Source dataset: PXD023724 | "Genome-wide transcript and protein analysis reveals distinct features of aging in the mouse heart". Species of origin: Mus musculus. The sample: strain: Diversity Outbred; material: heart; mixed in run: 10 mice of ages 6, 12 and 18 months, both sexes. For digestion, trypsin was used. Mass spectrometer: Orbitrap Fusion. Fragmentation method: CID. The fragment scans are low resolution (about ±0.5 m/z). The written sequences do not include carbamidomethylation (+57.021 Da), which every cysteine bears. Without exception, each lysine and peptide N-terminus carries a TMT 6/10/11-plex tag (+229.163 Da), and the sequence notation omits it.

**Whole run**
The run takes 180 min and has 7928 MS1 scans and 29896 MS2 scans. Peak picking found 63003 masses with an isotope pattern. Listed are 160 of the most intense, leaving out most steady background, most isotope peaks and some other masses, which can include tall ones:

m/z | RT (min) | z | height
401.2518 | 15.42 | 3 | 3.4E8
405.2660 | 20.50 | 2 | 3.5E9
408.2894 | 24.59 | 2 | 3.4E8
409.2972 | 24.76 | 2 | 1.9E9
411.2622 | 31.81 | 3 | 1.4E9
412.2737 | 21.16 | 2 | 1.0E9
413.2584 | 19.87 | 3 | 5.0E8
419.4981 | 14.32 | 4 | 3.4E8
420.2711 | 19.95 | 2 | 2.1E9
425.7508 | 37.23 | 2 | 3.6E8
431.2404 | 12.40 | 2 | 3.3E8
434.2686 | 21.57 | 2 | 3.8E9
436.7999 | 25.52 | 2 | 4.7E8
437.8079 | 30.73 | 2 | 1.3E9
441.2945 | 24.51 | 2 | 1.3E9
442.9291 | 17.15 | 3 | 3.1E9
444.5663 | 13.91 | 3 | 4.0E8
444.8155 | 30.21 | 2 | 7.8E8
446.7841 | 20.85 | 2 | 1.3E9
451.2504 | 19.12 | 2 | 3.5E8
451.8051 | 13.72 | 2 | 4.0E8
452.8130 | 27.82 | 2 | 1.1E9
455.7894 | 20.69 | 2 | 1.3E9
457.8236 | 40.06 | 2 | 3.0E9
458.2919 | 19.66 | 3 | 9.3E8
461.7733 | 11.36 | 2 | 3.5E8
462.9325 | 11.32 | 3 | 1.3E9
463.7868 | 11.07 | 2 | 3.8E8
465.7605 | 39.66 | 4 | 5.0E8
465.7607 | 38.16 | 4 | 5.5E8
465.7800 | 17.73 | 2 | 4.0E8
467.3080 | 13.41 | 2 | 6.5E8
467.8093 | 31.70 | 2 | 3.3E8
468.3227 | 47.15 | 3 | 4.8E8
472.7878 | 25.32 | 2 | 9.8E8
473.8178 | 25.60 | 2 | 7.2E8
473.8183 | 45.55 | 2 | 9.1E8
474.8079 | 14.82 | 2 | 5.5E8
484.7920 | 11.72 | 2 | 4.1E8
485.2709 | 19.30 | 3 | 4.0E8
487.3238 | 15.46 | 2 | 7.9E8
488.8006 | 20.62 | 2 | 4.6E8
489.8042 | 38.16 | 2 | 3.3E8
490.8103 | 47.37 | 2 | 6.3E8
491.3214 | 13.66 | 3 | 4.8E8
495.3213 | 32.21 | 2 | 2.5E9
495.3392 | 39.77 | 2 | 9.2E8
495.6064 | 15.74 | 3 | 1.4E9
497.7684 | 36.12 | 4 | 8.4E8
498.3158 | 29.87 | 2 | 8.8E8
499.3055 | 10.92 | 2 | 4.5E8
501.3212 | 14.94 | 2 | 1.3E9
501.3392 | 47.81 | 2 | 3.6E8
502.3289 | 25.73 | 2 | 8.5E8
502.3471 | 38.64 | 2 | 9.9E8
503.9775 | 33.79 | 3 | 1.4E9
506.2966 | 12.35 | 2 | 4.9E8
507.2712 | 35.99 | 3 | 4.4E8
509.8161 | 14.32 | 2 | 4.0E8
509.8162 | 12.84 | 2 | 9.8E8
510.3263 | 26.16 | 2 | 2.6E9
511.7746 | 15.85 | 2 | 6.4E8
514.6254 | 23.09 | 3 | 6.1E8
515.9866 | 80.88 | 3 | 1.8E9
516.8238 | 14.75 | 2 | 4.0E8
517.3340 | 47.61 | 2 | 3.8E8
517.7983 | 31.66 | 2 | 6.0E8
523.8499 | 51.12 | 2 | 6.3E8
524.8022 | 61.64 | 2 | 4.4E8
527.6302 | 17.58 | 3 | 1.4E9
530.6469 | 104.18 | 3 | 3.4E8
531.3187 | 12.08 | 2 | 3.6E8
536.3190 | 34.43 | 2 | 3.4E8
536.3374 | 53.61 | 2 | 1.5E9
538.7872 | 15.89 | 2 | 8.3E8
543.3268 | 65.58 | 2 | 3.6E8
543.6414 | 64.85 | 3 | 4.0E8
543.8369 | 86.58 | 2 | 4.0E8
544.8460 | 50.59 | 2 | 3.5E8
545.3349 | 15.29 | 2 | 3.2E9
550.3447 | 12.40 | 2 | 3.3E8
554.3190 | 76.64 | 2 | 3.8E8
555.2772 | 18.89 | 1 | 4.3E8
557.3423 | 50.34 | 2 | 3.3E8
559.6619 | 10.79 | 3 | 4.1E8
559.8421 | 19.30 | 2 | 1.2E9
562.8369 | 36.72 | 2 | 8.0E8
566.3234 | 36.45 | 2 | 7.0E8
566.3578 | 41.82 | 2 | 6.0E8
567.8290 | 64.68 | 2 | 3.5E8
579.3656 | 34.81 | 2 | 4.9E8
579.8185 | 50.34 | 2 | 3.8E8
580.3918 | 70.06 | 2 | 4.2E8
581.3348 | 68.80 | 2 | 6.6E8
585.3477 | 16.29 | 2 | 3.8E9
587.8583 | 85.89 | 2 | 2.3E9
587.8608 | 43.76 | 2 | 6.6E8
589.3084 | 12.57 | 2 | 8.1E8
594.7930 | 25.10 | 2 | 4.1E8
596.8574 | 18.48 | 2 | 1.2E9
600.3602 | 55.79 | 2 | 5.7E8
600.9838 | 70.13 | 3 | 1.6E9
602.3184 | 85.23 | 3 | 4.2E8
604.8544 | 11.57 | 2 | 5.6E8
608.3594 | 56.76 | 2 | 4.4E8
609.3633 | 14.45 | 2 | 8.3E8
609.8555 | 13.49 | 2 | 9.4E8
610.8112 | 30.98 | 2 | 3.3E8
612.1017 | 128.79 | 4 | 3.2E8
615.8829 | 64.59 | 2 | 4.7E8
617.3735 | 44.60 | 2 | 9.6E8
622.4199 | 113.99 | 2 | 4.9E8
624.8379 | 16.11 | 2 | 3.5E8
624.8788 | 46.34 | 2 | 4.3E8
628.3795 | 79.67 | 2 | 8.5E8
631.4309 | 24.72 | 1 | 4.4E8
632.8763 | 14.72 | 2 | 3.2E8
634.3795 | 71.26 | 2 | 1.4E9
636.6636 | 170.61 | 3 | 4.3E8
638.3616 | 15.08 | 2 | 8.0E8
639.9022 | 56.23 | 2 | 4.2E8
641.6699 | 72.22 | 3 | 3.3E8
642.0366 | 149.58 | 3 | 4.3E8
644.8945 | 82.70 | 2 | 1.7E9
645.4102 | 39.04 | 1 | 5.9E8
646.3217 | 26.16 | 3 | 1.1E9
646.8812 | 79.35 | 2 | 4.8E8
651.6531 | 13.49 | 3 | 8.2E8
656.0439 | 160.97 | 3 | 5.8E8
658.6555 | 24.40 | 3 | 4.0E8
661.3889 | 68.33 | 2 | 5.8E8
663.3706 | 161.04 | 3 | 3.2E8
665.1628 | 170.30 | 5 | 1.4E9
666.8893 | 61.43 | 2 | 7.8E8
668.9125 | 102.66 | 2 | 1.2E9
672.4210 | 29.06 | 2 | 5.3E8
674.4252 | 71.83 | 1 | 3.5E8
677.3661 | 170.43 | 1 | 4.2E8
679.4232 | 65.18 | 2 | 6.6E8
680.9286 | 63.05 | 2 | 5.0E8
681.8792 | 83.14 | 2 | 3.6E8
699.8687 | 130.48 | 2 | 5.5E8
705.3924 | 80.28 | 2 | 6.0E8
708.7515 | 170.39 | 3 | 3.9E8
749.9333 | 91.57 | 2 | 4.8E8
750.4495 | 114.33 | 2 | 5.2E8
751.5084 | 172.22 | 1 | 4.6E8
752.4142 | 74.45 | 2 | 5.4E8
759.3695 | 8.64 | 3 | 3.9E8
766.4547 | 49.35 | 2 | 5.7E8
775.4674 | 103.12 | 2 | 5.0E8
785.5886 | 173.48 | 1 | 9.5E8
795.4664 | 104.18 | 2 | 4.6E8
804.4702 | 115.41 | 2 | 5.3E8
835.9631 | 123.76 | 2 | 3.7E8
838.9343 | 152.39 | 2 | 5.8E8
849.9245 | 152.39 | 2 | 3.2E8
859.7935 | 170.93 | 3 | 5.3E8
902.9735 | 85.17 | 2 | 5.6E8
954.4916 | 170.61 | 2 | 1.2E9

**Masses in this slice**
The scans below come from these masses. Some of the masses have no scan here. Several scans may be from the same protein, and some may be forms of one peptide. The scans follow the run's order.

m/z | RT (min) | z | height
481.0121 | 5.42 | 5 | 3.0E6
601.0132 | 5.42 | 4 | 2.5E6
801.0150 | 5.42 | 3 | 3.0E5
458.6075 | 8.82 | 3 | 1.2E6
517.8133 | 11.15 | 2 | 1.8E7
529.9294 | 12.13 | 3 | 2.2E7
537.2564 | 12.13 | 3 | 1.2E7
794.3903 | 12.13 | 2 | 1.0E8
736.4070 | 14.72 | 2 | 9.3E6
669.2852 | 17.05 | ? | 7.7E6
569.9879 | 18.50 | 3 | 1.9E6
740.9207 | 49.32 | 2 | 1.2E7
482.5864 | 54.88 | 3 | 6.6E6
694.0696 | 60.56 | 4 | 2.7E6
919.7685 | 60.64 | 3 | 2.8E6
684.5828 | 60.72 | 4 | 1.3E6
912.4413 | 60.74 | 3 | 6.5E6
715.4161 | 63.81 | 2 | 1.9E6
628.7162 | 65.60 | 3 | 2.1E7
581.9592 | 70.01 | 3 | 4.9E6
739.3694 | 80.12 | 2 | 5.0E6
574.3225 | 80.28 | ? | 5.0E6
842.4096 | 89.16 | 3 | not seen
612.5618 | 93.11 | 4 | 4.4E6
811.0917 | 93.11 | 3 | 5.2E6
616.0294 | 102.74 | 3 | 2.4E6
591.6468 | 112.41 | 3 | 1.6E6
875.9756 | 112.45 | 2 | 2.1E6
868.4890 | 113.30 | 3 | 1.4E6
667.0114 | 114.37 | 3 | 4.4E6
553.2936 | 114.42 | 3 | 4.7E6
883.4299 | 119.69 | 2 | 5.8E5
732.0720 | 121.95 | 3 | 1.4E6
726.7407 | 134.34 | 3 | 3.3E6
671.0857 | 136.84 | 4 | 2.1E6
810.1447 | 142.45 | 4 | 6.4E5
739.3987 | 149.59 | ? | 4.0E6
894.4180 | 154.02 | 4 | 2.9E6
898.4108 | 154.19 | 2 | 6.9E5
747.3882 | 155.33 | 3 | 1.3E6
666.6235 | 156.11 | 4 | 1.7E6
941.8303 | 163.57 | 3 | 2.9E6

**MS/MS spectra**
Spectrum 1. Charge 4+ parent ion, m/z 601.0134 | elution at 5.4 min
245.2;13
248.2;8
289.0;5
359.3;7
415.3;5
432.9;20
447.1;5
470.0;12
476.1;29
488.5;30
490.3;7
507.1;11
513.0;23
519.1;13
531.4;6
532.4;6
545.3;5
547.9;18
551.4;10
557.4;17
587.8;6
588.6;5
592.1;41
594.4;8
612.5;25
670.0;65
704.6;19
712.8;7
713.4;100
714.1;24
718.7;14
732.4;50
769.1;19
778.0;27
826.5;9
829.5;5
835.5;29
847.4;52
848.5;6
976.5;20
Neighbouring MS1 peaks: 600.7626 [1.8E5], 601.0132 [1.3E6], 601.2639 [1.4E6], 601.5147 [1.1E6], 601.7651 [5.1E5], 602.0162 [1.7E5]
Match: VCDEDQSNCTVPTYPACR
Chance of being right: 0.90
From: Transient receptor potential cation channel subfamily V member 4 (Trpv4, Q9EPK8)
Assigned peaks:
mz,ion
432.9,y7^2+
670.0,y11^2+
704.6,y12-18^2+
713.4,y12^2+
847.4,y7-17
976.5,b6

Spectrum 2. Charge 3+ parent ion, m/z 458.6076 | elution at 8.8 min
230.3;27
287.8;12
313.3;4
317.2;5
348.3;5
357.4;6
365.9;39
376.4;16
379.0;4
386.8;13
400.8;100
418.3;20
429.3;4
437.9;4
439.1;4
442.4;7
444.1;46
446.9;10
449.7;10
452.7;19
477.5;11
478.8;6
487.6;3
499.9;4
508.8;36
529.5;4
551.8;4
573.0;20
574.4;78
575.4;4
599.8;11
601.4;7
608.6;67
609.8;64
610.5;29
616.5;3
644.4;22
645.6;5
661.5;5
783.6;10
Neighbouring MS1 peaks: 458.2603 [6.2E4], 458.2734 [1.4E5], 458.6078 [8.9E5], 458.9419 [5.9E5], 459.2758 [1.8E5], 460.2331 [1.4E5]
Match: STPERPTK
Chance of being right: 0.99
From: TRIO and F-actin-binding protein (Triobp, Q99KW3)
Assigned peaks:
mz,ion
287.8,y3^2+
317.2,b1
365.9,y4^2+
376.4,y1
400.8,b5^2+
418.3,b2
449.7,b6^2+
452.7,precursor-18^3+
477.5,y2
478.8,y6^2+
499.9,b7^2+
529.5,y7^2+
574.4,y3
575.4,y3 iso1
644.4,b4
645.6,b4 iso1

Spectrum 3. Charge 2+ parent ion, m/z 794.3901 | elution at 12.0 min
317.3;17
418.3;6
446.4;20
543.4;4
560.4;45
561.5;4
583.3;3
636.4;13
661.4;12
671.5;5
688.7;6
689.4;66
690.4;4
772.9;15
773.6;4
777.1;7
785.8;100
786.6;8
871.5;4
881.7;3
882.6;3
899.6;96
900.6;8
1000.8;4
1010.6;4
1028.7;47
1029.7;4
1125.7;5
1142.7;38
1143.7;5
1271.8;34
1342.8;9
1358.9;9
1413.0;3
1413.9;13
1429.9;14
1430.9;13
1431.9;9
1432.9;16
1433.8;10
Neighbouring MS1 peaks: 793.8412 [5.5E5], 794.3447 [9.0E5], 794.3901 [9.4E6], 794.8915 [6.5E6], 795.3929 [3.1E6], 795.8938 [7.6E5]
Match: SENEPIENEAAR
Chance of being right: 0.99
From: Succinate--CoA ligase [GDP-forming] subunit beta, mitochondrial (Suclg2, Q9Z2I8)
Assigned peaks:
mz,ion
317.3,y3 or b1
418.3,a2
446.4,y4 or b2
560.4,y5
561.5,y5 iso1
636.4,y11^2+
661.4,a4
689.4,y6 or b4
785.8,precursor-18^2+
871.5,a6
899.6,y8
900.6,y8 iso1
1028.7,y9
1029.7,y9 iso1
1142.7,y10
1143.7,y10 iso1
1271.8,y11
1342.8,b10
1413.9,b11

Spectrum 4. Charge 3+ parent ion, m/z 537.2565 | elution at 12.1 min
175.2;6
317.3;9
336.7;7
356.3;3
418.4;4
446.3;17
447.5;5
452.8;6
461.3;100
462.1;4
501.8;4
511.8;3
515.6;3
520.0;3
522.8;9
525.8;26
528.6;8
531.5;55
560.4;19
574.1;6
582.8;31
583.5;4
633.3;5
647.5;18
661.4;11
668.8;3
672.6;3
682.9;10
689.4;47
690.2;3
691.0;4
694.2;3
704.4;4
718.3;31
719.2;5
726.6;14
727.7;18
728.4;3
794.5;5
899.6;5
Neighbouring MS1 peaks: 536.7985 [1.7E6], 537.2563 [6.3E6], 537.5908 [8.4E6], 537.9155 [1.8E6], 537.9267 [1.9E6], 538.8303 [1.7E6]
Match: unidentified

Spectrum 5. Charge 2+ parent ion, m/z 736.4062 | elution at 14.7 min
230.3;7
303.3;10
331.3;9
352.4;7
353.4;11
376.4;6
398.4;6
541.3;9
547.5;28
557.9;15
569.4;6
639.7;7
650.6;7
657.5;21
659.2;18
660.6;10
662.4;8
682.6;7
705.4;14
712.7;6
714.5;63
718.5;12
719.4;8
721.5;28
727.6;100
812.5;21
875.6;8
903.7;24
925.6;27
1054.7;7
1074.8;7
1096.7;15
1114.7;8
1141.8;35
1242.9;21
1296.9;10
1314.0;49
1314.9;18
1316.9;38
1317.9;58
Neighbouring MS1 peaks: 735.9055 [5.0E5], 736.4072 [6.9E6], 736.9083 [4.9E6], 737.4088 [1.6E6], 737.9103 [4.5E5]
Match: TSEIQSQAK + a sodium ion in place of a proton (+21.982 Da) (site open)
Chance of being right: 0.90
From: Apolipoprotein A-II (Apoa2, P09813)
Assigned peaks:
mz,ion
303.3,a1
331.3,b1
376.4,y1
541.3,a3
569.4,b3
662.4,y4
682.6,b4
727.6,precursor-18^2+
903.7,y6
1054.7,y7
1096.7,b8
1141.8,y8

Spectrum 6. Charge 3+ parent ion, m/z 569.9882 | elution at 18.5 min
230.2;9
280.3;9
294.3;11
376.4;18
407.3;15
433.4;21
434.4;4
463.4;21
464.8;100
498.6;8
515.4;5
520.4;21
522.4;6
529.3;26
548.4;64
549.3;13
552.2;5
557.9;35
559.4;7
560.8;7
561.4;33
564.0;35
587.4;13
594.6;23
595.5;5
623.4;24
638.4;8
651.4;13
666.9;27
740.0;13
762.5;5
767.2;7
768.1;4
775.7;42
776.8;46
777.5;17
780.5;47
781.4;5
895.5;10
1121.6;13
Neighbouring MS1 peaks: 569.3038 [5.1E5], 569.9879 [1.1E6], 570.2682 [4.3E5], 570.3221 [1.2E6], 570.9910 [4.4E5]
Match: KPEDEMSGK
Chance of being right: 0.99
From: LIM and calponin homology domains-containing protein 1 (Limch1, Q3UH68)
Assigned peaks:
mz,ion
294.3,b1^2+
376.4,y1
407.3,b3^2+
433.4,y2
434.4,y2 iso1
464.8,b4^2+
520.4,y3
529.3,b5^2+
552.2,y8-18^2+
559.4,a1
561.4,y8^2+
564.0,precursor-18^3+
587.4,b1
638.4,b7^2+
651.4,y4
666.9,b8^2+
762.5,y5-18
780.5,y5
781.4,y5 iso1
895.5,y6
1121.6,y8

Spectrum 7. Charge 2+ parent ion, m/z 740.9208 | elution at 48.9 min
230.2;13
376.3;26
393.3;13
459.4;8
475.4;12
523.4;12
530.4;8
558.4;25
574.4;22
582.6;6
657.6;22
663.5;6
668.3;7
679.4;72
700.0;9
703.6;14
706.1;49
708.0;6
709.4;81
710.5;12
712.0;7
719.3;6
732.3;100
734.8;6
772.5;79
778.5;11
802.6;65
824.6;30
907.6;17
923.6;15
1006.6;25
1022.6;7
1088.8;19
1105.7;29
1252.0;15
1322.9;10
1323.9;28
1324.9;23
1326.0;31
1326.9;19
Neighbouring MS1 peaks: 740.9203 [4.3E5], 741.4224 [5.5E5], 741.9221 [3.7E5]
Match: YNGDVEVVK
Chance of being right: 0.99
From: LIM domain only 7 (Lmo7, A0AAQ4VMW3)
Assigned peaks:
mz,ion
376.3,y1
393.3,b1
459.4,y6^2+
475.4,y2
574.4,y3
679.4,b4
703.6,y4
732.3,precursor-18^2+
778.5,b5
802.6,y5
907.6,b6
1006.6,b7
1088.8,y8
1105.7,b8

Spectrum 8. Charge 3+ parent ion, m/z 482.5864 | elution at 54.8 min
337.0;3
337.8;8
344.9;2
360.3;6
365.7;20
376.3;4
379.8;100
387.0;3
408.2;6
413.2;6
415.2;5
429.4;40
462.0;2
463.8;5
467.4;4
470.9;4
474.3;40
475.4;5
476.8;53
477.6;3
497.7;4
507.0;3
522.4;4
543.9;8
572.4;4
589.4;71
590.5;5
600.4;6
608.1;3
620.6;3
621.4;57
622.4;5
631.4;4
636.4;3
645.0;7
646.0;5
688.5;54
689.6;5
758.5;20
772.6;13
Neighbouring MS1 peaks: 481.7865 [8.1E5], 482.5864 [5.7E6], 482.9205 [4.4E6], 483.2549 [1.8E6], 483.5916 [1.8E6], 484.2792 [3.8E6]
Match: LMFHVDNGAGR
Chance of being right: 0.99
From: Laminin subunit alpha-2 (Lama2, Q60675)
Assigned peaks:
mz,ion
344.9,y7^2+
360.3,y4
379.8,b4^2+
413.2,y8^2+
429.4,b5^2+
474.3,y5 or b2
476.8,precursor-18^3+
543.9,b7^2+
589.4,y6
590.5,y6 iso1
621.4,b3
622.4,b3 iso1
636.4,b10^2+
688.5,y7
689.6,y7 iso1
758.5,b4

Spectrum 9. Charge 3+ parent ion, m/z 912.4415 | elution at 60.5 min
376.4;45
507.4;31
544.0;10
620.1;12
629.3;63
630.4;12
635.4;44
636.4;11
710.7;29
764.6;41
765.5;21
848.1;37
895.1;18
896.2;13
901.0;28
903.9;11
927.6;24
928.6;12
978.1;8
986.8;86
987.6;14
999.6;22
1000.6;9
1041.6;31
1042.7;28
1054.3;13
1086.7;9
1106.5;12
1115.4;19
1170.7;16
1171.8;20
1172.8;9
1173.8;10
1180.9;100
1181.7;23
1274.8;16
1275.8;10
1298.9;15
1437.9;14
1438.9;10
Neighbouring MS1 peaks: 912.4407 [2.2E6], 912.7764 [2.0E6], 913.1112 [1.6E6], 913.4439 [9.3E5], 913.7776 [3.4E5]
Match: LGTQPDSASSTYQENYEQMK
Chance of being right: 0.99
From: Methylcrotonoyl-CoA carboxylase beta chain, mitochondrial (Mccc2, Q3ULD5)
Assigned peaks:
mz,ion
376.4,y1
507.4,y2
544.0,b9^2+
629.3,b4 or b11-18^2+
635.4,y3
636.4,y3 iso1
710.7,b12-18^2+
764.6,y4
765.5,y4 iso1
848.1,b14^2+
927.6,y5
986.8,b16^2+
999.6,b8
1000.6,b8 iso1
1041.6,y6
1054.3,y16^2+
1086.7,b9
1115.4,b18^2+
1170.7,y7
1171.8,b19-18^2+
1173.8,b10
1180.9,b19^2+
1274.8,b11
1275.8,b11 iso1
1298.9,y8
1437.9,b12
1438.9,b12 iso1

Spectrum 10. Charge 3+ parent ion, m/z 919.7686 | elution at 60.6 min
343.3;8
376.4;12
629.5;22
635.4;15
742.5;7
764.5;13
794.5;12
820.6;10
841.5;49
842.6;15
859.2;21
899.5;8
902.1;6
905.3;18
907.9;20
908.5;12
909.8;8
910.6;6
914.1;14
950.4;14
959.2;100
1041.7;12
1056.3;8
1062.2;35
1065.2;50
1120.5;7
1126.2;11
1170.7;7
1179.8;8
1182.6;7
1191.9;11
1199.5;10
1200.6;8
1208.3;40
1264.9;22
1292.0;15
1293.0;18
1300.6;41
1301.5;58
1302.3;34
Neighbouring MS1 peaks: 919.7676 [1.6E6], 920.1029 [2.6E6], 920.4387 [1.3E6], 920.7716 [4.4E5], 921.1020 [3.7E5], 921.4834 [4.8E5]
Match: LGTQPDSASSTYQENYEQMK with a sodium ion in place of a proton (+21.982 Da) (unlocalised)
Chance of being right: 0.40
From: Methylcrotonoyl-CoA carboxylase beta chain, mitochondrial (Mccc2, Q3ULD5), if the peptide is right
Assigned peaks:
mz,ion
343.3,b1
376.4,y1
629.5,b4
635.4,y3
742.5,y9^2+
764.5,y4
841.5,b6
842.6,b6 iso1
859.2,b14^2+
914.1,precursor-18^3+
959.2,y14^2+
1041.7,y6
1062.2,b17^2+
1065.2,y16^2+
1126.2,b18^2+
1170.7,y18-18^2+
1179.8,y18^2+
1182.6,b19-18^2+
1191.9,b19^2+
1208.3,y19^2+

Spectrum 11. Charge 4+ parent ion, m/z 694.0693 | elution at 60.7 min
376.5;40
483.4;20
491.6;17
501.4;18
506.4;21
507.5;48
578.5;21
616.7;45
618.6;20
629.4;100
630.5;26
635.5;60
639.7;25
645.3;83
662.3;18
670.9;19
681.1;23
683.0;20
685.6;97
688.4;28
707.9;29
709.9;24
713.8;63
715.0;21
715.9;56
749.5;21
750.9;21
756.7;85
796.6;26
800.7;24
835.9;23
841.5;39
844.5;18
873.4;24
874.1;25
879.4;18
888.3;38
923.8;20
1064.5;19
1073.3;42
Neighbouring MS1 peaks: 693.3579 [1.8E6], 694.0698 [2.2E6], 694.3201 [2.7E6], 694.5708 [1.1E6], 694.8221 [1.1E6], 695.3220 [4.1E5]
Against scan 9, this peptide measures about 37.95 Da heavier. Recurring here: scan 9's y1, y2 and y3. Shifted by that mass, divided by the ion's charge: scan 9's y16^2+ to 1073.3.
Match: LGTQPDSASSTYQENYEQMK + a calcium ion in place of two protons (+37.947 Da) (site open)
Chance of being right: 0.90
From: Methylcrotonoyl-CoA carboxylase beta chain, mitochondrial (Mccc2, Q3ULD5)
Assigned peaks:
mz,ion
376.5,y1
483.4,b3-18
501.4,b3
507.5,y2
578.5,b10-18^2+
629.4,b4
630.5,b4 iso1
635.5,y3
841.5,b6
844.5,y11^2+
888.3,y12^2+
1073.3,y16^2+

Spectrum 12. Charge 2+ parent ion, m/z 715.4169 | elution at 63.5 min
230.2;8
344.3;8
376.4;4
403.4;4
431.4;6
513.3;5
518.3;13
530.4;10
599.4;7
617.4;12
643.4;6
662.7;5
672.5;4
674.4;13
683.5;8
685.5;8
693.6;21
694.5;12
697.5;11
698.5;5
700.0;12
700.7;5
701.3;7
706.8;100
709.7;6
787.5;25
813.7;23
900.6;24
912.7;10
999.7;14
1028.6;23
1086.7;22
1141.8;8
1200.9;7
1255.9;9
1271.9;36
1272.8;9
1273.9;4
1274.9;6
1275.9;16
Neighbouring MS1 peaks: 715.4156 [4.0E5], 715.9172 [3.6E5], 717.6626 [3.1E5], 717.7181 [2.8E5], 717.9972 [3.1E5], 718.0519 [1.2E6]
Match: NSSVGLIQLNR
Chance of being right: 0.99
From: Enoyl-CoA hydratase, mitochondrial (Echs1, Q8BH95)
Assigned peaks:
mz,ion
344.3,b1
403.4,a2
431.4,b2
513.3,y4-17
518.3,b3
530.4,y4
599.4,b4-18
617.4,b4
643.4,y5
674.4,b5
706.8,precursor-18^2+
787.5,b6
813.7,y7
900.6,b7
912.7,y8
999.7,y9
1028.6,b8
1086.7,y10
1141.8,b9
1255.9,b10

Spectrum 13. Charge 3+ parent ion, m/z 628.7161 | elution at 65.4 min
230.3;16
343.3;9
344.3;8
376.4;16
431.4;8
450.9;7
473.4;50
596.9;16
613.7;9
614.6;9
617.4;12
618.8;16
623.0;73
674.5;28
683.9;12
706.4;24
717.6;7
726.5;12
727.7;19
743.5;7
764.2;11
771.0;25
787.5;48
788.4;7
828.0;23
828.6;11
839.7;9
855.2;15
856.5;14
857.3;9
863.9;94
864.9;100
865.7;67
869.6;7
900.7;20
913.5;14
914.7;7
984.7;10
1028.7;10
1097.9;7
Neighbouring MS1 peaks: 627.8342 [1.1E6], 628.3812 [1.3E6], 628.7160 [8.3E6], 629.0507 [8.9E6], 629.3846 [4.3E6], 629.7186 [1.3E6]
Compared with scan 12, the neutral mass is about 454.31 Da heavier. Recurring here: scan 12's b2, b4, b5, b6, b7 and b8. Moved by the same mass: scan 12's y4 to 984.7 (y6 here), y5 to 1097.9 (y7 here).
Match: NSSVGLIQLNRPK
Chance of being right: 0.99
From: Enoyl-CoA hydratase, mitochondrial (Echs1, Q8BH95)
Assigned peaks:
mz,ion
376.4,y1
431.4,b2
450.9,b7^2+
473.4,y2
617.4,b4
623.0,precursor-18^3+
674.5,b5
683.9,y10^2+
706.4,b11^2+
726.5,y4-17
727.7,y11^2+
743.5,y4
771.0,y12^2+
787.5,b6
788.4,b6 iso1
856.5,y5
900.7,b7
984.7,y6
1028.7,b8
1097.9,y7

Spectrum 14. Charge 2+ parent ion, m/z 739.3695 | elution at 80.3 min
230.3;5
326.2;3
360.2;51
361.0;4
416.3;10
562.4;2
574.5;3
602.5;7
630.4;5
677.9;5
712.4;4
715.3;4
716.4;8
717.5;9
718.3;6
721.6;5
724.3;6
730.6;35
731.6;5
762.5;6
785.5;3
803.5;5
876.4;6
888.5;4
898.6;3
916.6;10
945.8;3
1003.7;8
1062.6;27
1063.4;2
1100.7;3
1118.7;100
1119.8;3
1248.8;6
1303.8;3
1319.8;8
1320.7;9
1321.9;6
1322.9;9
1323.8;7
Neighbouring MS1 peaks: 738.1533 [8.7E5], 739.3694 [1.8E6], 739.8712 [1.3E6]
Match: WWNSLSDGQR
Chance of being right: 0.99
From: Presenilin-associated rhomboid-like protein, mitochondrial (Parl, Q5XJY4)
Assigned peaks:
mz,ion
360.2,y3
361.0,y3 iso1
416.3,b1
562.4,y5
574.5,a2
602.5,b2
716.4,b3
730.6,precursor-18^2+
762.5,y7
785.5,b4-18
803.5,b4
876.4,y8
898.6,b5-18
916.6,b5
1003.7,b6
1062.6,y9
1100.7,b7-18
1118.7,b7
1119.8,b7 iso1
1303.8,b9

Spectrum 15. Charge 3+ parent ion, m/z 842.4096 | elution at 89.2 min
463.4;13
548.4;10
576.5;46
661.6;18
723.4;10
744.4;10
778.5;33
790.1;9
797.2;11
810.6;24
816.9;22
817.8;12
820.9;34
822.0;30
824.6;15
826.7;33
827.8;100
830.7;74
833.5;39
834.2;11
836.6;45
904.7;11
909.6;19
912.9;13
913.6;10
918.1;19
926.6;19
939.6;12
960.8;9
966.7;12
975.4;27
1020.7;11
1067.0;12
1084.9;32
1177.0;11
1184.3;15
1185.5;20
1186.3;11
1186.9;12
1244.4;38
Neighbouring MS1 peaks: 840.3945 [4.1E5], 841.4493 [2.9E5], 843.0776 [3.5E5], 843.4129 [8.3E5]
Match: QTIENSQGAYQEAFDISK, carrying a calcium ion in place of two protons (+37.947 Da) at an undetermined site
Chance of being right: 0.40
From: 14-3-3 protein theta (Ywhaq, P68254), if the peptide is right
Assigned peaks:
mz,ion
463.4,y2
576.5,y3
661.6,b10^2+
836.6,precursor-18^3+
909.6,y6
912.9,y14^2+
918.1,b14^2+
966.7,b15-18^2+
975.4,b15^2+
1084.9,y17^2+

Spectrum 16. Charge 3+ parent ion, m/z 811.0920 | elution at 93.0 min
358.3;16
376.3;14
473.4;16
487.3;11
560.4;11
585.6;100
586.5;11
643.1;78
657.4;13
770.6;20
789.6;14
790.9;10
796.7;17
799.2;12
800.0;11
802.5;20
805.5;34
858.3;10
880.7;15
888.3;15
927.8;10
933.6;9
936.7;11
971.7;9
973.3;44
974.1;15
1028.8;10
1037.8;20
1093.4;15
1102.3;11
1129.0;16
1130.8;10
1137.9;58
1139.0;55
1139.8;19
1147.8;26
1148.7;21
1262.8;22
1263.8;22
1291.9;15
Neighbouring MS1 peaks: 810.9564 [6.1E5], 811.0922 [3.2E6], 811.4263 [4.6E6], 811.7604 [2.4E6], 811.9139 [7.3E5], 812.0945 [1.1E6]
Match: unknown

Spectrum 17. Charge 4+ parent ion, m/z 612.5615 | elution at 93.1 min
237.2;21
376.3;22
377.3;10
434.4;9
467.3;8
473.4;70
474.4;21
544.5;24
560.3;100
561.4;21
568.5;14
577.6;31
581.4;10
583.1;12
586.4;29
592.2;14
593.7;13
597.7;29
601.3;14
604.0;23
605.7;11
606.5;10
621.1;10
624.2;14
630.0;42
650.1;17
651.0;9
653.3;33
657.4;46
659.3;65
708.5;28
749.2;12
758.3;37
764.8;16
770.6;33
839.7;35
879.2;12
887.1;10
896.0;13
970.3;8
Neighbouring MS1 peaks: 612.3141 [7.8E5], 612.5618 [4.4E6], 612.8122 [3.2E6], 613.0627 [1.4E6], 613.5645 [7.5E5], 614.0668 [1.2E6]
Match: unidentified

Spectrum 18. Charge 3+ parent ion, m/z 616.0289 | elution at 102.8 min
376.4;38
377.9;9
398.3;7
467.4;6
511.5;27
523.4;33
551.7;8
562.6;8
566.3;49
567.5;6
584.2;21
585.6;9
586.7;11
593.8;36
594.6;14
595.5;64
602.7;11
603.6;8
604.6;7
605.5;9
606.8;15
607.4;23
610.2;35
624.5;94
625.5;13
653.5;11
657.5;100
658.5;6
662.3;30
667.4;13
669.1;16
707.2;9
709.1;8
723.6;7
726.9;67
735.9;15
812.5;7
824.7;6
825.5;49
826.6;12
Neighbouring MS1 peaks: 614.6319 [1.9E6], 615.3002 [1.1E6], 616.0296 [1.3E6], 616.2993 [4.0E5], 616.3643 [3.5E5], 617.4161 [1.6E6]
Match: LGSAVPAPSNVTFK
Chance of being right: 0.90
From: Proline rich basic protein 1 (Prob1, A0A087WR45)
Assigned peaks:
mz,ion
376.4,y1
511.5,y7^2+
523.4,y2
562.6,b10^2+
595.5,y9^2+
607.4,y3-17
610.2,precursor-18^3+
624.5,y3
625.5,y3 iso1
653.5,b12-18^2+
657.5,b5
658.5,b5 iso1
723.6,y4
726.9,b13-18^2+
735.9,b13^2+
825.5,b7
826.6,b7 iso1

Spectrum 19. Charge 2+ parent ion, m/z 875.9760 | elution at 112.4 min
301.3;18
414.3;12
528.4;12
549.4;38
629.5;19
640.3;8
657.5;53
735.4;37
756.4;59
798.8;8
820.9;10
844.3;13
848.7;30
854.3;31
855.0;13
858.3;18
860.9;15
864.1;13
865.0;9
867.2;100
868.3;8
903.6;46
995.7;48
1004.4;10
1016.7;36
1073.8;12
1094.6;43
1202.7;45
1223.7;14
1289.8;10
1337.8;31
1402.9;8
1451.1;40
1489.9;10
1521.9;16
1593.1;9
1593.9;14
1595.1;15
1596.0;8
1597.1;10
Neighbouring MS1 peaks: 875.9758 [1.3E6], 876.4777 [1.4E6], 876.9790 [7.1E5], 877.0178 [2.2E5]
Match: ALNEVFIGESLSSR
Chance of being right: 0.99
From: NAD kinase 2, mitochondrial (Nadk2, Q8C5H8)
Assigned peaks:
mz,ion
301.3,b1
414.3,b2
528.4,b3
549.4,y5
629.5,a4
640.3,b4-17
657.5,b4
735.4,y7
756.4,b5
848.7,y8
867.2,precursor-18^2+
903.6,b6
995.7,y9
1016.7,b7
1073.8,b8
1094.6,y10
1202.7,b9
1223.7,y11
1289.8,b10
1337.8,y12
1402.9,b11
1451.1,y13
1489.9,b12

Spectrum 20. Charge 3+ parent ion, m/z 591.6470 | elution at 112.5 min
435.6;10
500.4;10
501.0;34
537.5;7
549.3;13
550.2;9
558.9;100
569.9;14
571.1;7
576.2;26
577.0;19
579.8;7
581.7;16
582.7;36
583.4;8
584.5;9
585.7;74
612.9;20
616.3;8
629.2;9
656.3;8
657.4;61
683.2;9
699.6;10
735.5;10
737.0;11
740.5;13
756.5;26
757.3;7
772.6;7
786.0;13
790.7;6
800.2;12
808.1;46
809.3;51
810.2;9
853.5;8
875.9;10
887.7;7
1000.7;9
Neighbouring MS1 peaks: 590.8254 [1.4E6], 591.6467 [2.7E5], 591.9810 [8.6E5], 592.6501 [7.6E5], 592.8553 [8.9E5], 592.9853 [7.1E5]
Match: ALNEVFIGESLSSR, carrying a sodium ion in place of a proton (+21.982 Da) at an undetermined site
Chance of being right: 0.40
From: NAD kinase 2, mitochondrial (Nadk2, Q8C5H8), if the peptide is right
Assigned peaks:
mz,ion
435.6,y8^2+
537.5,b8^2+
549.3,y5
558.9,y10^2+
585.7,precursor-18^3+
612.9,b9^2+
656.3,b10^2+
657.4,b4
737.0,y13^2+
756.5,b5 or b12^2+
800.2,b13^2+

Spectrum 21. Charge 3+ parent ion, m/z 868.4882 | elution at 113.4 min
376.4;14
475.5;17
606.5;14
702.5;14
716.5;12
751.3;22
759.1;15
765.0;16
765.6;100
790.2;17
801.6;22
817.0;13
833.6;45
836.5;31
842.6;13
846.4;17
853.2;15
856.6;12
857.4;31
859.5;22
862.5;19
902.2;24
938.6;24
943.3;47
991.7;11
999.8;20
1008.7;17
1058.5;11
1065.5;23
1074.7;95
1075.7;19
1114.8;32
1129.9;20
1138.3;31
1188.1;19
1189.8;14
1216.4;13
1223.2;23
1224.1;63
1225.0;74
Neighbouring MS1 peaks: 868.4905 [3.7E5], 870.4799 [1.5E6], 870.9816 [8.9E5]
Match: VCVNVHSFKPEELMVK
Chance of being right: 0.99
From: Heat shock protein beta-8 (Hspb8, Q9JK92)
Assigned peaks:
mz,ion
376.4,y1
475.5,y2
606.5,y3
702.5,b4
716.5,y8^2+
765.6,b9^2+
790.2,y9^2+
801.6,b5
833.6,y10^2+
902.2,y11^2+
938.6,b6
943.3,b12^2+
999.8,b13^2+ or y13-18^2+
1008.7,y13^2+ or b7-17
1058.5,y14^2+
1065.5,b14^2+
1074.7,y7
1075.7,y7 iso1
1114.8,b15^2+
1138.3,y15^2+

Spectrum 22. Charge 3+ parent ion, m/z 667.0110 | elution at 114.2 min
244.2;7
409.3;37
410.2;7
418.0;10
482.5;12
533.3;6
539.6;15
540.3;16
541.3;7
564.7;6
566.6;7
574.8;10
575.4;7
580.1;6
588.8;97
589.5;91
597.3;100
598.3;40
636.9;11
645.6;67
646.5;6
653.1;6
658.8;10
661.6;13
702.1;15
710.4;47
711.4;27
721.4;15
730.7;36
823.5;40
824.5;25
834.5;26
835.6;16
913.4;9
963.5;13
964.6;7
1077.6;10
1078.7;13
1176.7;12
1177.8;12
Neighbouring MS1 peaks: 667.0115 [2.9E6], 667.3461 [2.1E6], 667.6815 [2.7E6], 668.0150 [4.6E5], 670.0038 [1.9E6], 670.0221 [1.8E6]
Match: SSEMGIENVILGMPHR
Chance of being right: 0.99
From: 2-oxoglutarate dehydrogenase-like, mitochondrial (Ogdhl, B2RXT3)
Assigned peaks:
mz,ion
409.3,y3
410.2,y3 iso1
418.0,b6^2+
482.5,b7^2+
533.3,b3
539.6,b8^2+
540.3,y4
541.3,y4 iso1
580.1,b9-18^2+
588.8,b9^2+
597.3,y5
598.3,y5 iso1
645.6,b10^2+
702.1,b11^2+
710.4,y6
711.4,y6 iso1
721.4,b5
730.7,b12^2+
823.5,y7
824.5,y7 iso1
834.5,b6
835.6,b6 iso1
913.4,b15^2+
963.5,b7
964.6,b7 iso1
1077.6,b8
1176.7,b9

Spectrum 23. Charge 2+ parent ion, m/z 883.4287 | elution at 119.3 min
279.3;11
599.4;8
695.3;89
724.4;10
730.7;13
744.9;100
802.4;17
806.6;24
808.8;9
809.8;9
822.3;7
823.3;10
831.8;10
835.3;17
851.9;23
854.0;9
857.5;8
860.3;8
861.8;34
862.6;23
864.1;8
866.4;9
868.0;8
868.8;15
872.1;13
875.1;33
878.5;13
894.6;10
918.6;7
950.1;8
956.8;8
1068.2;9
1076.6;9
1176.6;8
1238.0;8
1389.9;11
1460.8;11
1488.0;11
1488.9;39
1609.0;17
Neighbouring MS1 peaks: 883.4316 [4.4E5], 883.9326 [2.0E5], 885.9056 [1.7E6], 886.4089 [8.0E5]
Match: no confident match

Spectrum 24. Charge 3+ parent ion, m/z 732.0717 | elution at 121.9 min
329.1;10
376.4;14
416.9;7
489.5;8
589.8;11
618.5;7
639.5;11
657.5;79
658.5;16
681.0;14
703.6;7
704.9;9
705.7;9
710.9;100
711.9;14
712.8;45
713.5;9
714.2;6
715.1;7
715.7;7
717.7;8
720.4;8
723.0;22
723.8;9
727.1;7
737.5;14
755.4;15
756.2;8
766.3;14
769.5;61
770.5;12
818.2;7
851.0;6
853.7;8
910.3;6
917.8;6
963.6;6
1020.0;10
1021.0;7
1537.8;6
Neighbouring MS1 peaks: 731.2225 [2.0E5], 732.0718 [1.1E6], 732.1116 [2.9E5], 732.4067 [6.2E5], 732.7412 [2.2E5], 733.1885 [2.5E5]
Match: RFGLEGCEVM[Oxidation]IPALK
Chance of being right: 0.99
From: 2-oxoglutarate dehydrogenase-like, mitochondrial (Ogdhl, B2RXT3)
Assigned peaks:
mz,ion
329.1,y4^2+
376.4,y1
416.9,b5^2+
489.5,y2
589.8,b8^2+
639.5,b9^2+ or y4-18
657.5,y4
658.5,y4 iso1
703.6,b4
712.8,b10^2+
737.5,y11-18^2+
769.5,b11^2+
818.2,b12^2+
853.7,b13^2+
910.3,b14^2+
917.8,y6
1537.8,b11

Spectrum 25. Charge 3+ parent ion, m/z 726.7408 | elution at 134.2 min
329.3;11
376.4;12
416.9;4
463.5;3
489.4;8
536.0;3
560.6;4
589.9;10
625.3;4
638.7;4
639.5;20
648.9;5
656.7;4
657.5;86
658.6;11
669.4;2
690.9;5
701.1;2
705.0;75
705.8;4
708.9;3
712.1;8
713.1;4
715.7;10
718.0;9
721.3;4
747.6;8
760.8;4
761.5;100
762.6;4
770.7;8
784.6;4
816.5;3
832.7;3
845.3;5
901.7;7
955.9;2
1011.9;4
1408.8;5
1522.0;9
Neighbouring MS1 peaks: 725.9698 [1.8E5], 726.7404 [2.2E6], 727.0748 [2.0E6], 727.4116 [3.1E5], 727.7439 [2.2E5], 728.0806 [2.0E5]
Relative to scan 24, the neutral mass is about 15.99 Da lighter. Shared peaks include scan 24's b5^2+, b8^2+, y1, y2, y4 and y4^2+. Moved by the same mass, divided by the ion's charge: scan 24's b10^2+ to 705.0, b11 to 1522.0, b11^2+ to 761.5, y6 to 901.7.
Match: RFGLEGCEVMIPALK
Chance of being right: 0.99
From: 2-oxoglutarate dehydrogenase-like, mitochondrial (Ogdhl, B2RXT3)
Assigned peaks:
mz,ion
329.3,y4^2+
376.4,y1
416.9,b5^2+
489.4,y2
560.6,y3
589.9,b8^2+
639.5,b9^2+
657.5,y4
658.6,y4 iso1
705.0,b10^2+
761.5,b11^2+
770.7,y5
832.7,b5
901.7,y6
1408.8,b10
1522.0,b11

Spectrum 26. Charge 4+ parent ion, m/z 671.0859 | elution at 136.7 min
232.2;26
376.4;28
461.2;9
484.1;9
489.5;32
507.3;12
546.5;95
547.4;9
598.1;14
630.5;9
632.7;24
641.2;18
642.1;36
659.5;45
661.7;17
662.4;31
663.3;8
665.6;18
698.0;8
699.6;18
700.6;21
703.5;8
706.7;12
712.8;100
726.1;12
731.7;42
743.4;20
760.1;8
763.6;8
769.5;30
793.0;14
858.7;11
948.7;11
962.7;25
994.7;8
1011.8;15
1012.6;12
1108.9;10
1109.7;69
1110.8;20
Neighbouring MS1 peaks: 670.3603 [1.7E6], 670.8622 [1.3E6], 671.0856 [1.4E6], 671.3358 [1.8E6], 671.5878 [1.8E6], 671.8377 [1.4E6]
Match: LTGSYNTMVGNNEGSMVLGLK with a calcium ion in place of two protons (+37.947 Da); the site is not settled
Chance of being right: 0.40
From: Sorting and assembly machinery component 50 homolog (Samm50, Q8BGH2), if the peptide is right
Assigned peaks:
mz,ion
376.4,y1
489.5,y2
546.5,y3
547.4,y3 iso1
659.5,y4
743.4,y12^2+
793.0,y13^2+
858.7,y14^2+
962.7,b16^2+

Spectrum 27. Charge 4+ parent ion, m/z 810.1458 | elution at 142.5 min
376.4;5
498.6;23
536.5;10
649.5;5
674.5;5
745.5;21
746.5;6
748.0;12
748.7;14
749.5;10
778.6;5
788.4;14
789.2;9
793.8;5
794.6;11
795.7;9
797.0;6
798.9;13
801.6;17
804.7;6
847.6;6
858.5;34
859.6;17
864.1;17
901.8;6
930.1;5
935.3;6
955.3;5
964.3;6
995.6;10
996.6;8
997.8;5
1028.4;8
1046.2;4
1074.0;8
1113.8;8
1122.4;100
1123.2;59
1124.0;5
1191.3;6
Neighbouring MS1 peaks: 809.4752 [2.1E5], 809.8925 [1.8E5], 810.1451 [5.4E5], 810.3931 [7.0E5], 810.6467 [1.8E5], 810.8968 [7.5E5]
Match: SSAAQAIHPGYGFLSENMEFAELCK and a sodium ion in place of a proton (+21.982 Da), position not fixed by the fragments
Chance of being right: 0.90
From: Methylcrotonoyl-CoA carboxylase subunit alpha, mitochondrial (Mccc1, Q99MR8)
Assigned peaks:
mz,ion
376.4,y1
498.6,b8^2+
536.5,y2
649.5,y3
674.5,b5
745.5,b6
746.5,b6 iso1
778.6,y4
858.5,b7
859.6,b7 iso1
995.6,b8
996.6,y6
1046.2,b18^2+
1074.0,y16^2+
1122.4,y17^2+

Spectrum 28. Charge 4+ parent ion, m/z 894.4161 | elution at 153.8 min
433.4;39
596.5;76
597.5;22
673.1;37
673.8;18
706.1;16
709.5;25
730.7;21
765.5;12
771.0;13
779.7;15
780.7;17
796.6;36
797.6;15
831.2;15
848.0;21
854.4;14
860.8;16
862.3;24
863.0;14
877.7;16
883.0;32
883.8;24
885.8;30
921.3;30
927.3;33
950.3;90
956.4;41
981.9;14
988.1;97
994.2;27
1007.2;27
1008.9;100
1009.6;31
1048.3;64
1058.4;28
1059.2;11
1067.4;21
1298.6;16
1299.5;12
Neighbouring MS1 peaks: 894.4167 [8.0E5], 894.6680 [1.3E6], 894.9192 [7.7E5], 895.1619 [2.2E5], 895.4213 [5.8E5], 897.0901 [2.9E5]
Match: AAFFVTLDEDSHCYNPDDETSLSLYGK, carrying a sodium ion in place of a proton (+21.982 Da) at an undetermined site
Chance of being right: 0.40
From: Carnitine O-palmitoyltransferase 1, muscle isoform (Cpt1b, Q924X2), if the peptide is right
Assigned peaks:
mz,ion
433.4,y2
596.5,y3
597.5,y3 iso1
709.5,y4
765.5,b5
796.6,y5
797.6,y5 iso1
862.3,b13^2+
927.3,y14^2+
1007.2,y15^2+
1298.6,y20^2+

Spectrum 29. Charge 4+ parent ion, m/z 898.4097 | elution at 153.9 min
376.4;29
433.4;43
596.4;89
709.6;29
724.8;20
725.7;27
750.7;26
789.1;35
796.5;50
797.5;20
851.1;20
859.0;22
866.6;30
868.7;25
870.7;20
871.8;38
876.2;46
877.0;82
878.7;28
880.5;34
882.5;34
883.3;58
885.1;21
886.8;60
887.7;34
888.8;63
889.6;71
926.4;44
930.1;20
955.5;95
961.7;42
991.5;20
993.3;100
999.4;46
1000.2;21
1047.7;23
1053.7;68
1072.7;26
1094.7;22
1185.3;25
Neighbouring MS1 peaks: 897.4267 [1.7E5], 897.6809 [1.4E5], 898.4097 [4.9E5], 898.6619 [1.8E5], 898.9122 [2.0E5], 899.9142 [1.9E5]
Match: AAFFVTLDEDSHCYNPDDETSLSLYGK plus a calcium ion in place of two protons (+37.947 Da), site not determined
Chance of being right: 0.40
From: Carnitine O-palmitoyltransferase 1, muscle isoform (Cpt1b, Q924X2), if the peptide is right
Assigned peaks:
mz,ion
376.4,y1
433.4,y2
596.4,y3
709.6,y4
796.5,y5
797.5,y5 iso1
866.6,b6
871.8,y20^3+
961.7,b7-18
991.5,b15-18^2+
1094.7,b8

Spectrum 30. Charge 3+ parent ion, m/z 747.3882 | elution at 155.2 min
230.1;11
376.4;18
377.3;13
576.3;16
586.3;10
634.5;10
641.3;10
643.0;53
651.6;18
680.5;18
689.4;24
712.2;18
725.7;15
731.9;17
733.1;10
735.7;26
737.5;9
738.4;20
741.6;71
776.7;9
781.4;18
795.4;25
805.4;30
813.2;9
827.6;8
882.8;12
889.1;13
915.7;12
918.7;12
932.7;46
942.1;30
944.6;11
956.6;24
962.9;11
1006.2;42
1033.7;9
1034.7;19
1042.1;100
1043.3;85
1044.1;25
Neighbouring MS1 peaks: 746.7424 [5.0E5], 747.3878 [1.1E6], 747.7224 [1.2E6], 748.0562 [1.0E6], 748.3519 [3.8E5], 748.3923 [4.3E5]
Match: FSSEFELQQLEQFK with a sodium ion in place of a proton (+21.982 Da); the site is not settled
Chance of being right: 0.90
From: Aminopeptidase N (Anpep, P97449)
Assigned peaks:
mz,ion
376.4,y1
586.3,y7^2+
643.0,y8^2+
651.6,y3
680.5,b4
741.6,precursor-18^3+
781.4,y10^2+
795.4,b11^2+
827.6,b5
889.1,y12^2+
915.7,y5
932.7,y13^2+
956.6,b6

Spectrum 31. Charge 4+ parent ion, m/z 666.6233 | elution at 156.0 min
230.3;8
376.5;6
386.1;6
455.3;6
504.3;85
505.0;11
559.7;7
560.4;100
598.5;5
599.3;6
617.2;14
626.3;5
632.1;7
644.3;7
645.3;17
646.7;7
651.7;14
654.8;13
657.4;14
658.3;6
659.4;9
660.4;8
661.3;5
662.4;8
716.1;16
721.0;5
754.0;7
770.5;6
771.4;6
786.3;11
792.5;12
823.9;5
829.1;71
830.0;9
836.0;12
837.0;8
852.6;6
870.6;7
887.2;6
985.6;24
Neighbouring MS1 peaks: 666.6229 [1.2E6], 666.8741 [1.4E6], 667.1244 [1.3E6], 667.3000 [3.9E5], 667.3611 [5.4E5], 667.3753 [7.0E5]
Match: VLIVSEDPELPYMRPPLSK with a sodium ion in place of a proton (+21.982 Da); the site is not settled
Chance of being right: 0.40
From: Apoptosis-inducing factor 1, mitochondrial (Aifm1, Q9Z0X1), if the peptide is right
Assigned peaks:
mz,ion
560.4,y12^3+
617.2,b9^2+
659.4,y9^2+
662.4,precursor-18^4+
716.1,y10^2+
770.5,y5
852.6,b6-18
870.6,b6
985.6,b7

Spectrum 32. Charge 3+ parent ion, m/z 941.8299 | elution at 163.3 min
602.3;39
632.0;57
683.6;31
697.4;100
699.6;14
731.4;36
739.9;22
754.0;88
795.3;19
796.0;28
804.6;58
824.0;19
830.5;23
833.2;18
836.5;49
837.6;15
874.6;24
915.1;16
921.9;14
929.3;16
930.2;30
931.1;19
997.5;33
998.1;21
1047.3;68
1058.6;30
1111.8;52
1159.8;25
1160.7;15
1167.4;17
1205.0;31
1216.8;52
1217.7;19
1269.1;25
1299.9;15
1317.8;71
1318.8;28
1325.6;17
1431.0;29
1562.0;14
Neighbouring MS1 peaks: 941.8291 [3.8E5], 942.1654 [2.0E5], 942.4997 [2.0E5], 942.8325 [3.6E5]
Match: LQVEHPVTEMITGTDLVEWQLR
Chance of being right: 0.99
From: Methylcrotonoyl-CoA carboxylase subunit alpha, mitochondrial (Mccc1, Q99MR8)
Assigned peaks:
mz,ion
602.3,y4
632.0,b9^2+
697.4,b10^2+
699.6,b4
731.4,y5
754.0,b11^2+
804.6,b12^2+
824.0,b13-18^2+
830.5,y6
833.2,b13^2+
836.5,b5
837.6,b5 iso1
874.6,b14-18^2+
997.5,b16^2+
1047.3,b17^2+
1058.6,y8
1111.8,b18^2+
1159.8,y9
1160.7,y9 iso1
1205.0,b19^2+
1216.8,y10
1217.7,y10 iso1
1269.1,b20^2+
1317.8,y11
1318.8,y11 iso1
1325.6,b21^2+
1431.0,y12
1562.0,y13

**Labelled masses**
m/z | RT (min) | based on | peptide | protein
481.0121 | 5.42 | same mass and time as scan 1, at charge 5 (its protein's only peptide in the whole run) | VCDEDQSNCTVPTYPACR | Trpv4 (rests on one peptide)
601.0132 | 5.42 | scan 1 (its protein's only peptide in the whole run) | VCDEDQSNCTVPTYPACR | Trpv4 (rests on one peptide)
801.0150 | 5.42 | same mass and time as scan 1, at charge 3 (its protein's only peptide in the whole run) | VCDEDQSNCTVPTYPACR | Trpv4 (rests on one peptide)
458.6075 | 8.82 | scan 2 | STPERPTK | Triobp
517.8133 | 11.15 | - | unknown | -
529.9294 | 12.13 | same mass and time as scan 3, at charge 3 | SENEPIENEAAR | Suclg2
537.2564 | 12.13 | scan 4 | unknown | -
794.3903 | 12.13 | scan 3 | SENEPIENEAAR | Suclg2
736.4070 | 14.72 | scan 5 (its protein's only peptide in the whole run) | TSEIQSQAK plus a sodium ion in place of a proton (+21.982 Da), site not determined | Apoa2 (rests on one peptide)
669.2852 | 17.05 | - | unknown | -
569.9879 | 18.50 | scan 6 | KPEDEMSGK | Limch1
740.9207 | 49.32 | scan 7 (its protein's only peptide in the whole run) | YNGDVEVVK | Lmo7 (rests on one peptide)
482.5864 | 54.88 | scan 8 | LMFHVDNGAGR | Lama2
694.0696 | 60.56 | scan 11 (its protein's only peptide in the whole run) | LGTQPDSASSTYQENYEQMK plus a calcium ion in place of two protons (+37.947 Da), site not determined | Mccc2 (rests on one peptide)
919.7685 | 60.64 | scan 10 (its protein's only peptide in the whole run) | LGTQPDSASSTYQENYEQMK with a sodium ion in place of a proton (+21.982 Da) (unlocalised) (only a guess) | Mccc2, if the peptide is right (rests on one peptide)
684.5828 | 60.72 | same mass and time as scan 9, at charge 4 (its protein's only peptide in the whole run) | LGTQPDSASSTYQENYEQMK | Mccc2 (rests on one peptide)
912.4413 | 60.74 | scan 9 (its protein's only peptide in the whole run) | LGTQPDSASSTYQENYEQMK | Mccc2 (rests on one peptide)
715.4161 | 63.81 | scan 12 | NSSVGLIQLNR | Echs1
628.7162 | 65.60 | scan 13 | NSSVGLIQLNRPK | Echs1
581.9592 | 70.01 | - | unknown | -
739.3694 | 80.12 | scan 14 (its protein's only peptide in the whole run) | WWNSLSDGQR | Parl (rests on one peptide)
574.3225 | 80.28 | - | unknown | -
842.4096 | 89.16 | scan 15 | QTIENSQGAYQEAFDISK with a calcium ion in place of two protons (+37.947 Da) (unlocalised) (only a guess) | Ywhaq, if the peptide is right
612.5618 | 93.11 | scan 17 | unknown | -
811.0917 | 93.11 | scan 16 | unknown | -
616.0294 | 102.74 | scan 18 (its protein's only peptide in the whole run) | LGSAVPAPSNVTFK | Prob1 (rests on one peptide)
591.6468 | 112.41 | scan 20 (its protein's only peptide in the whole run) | ALNEVFIGESLSSR with a sodium ion in place of a proton (+21.982 Da) (unlocalised) (only a guess) | Nadk2, if the peptide is right (rests on one peptide)
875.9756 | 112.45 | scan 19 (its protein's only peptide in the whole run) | ALNEVFIGESLSSR | Nadk2 (rests on one peptide)
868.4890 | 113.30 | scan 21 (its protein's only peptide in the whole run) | VCVNVHSFKPEELMVK | Hspb8 (rests on one peptide)
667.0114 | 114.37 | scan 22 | SSEMGIENVILGMPHR | Ogdhl
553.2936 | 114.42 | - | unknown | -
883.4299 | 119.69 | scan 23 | unknown | -
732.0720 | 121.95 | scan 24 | RFGLEGCEVM[Oxidation]IPALK | Ogdhl
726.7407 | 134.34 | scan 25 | RFGLEGCEVMIPALK | Ogdhl
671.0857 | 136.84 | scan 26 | LTGSYNTMVGNNEGSMVLGLK + a calcium ion in place of two protons (+37.947 Da) (site open) (only a guess) | Samm50, if the peptide is right
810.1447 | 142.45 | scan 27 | SSAAQAIHPGYGFLSENMEFAELCK with a sodium ion in place of a proton (+21.982 Da) (unlocalised) | Mccc1
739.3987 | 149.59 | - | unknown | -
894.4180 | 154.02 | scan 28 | AAFFVTLDEDSHCYNPDDETSLSLYGK with a sodium ion in place of a proton (+21.982 Da); the site is not settled (only a guess) | Cpt1b, if the peptide is right
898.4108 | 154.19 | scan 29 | AAFFVTLDEDSHCYNPDDETSLSLYGK, carrying a calcium ion in place of two protons (+37.947 Da) at an undetermined site (only a guess) | Cpt1b, if the peptide is right
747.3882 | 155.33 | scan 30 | FSSEFELQQLEQFK + a sodium ion in place of a proton (+21.982 Da) (site open) | Anpep
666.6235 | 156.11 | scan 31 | VLIVSEDPELPYMRPPLSK plus a sodium ion in place of a proton (+21.982 Da), site not determined (only a guess) | Aifm1, if the peptide is right
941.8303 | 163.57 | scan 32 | LQVEHPVTEMITGTDLVEWQLR | Mccc1

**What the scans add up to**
- Scans 12 and 13: 2 peptides of Enoyl-CoA hydratase, mitochondrial (Echs1, Q8BH95). These scans cover residues 44-56 of its 290 residues.
- Scans 22, 24 and 25: 2 peptides of 2-oxoglutarate dehydrogenase-like, mitochondrial (Ogdhl, B2RXT3). These scans cover residues 264-278 and 284-299 of its 1010 residues.
- Scans 27 and 32: 2 peptides of Methylcrotonoyl-CoA carboxylase subunit alpha, mitochondrial (Mccc1, Q99MR8). These scans cover residues 115-139 and 336-357 of its 717 residues.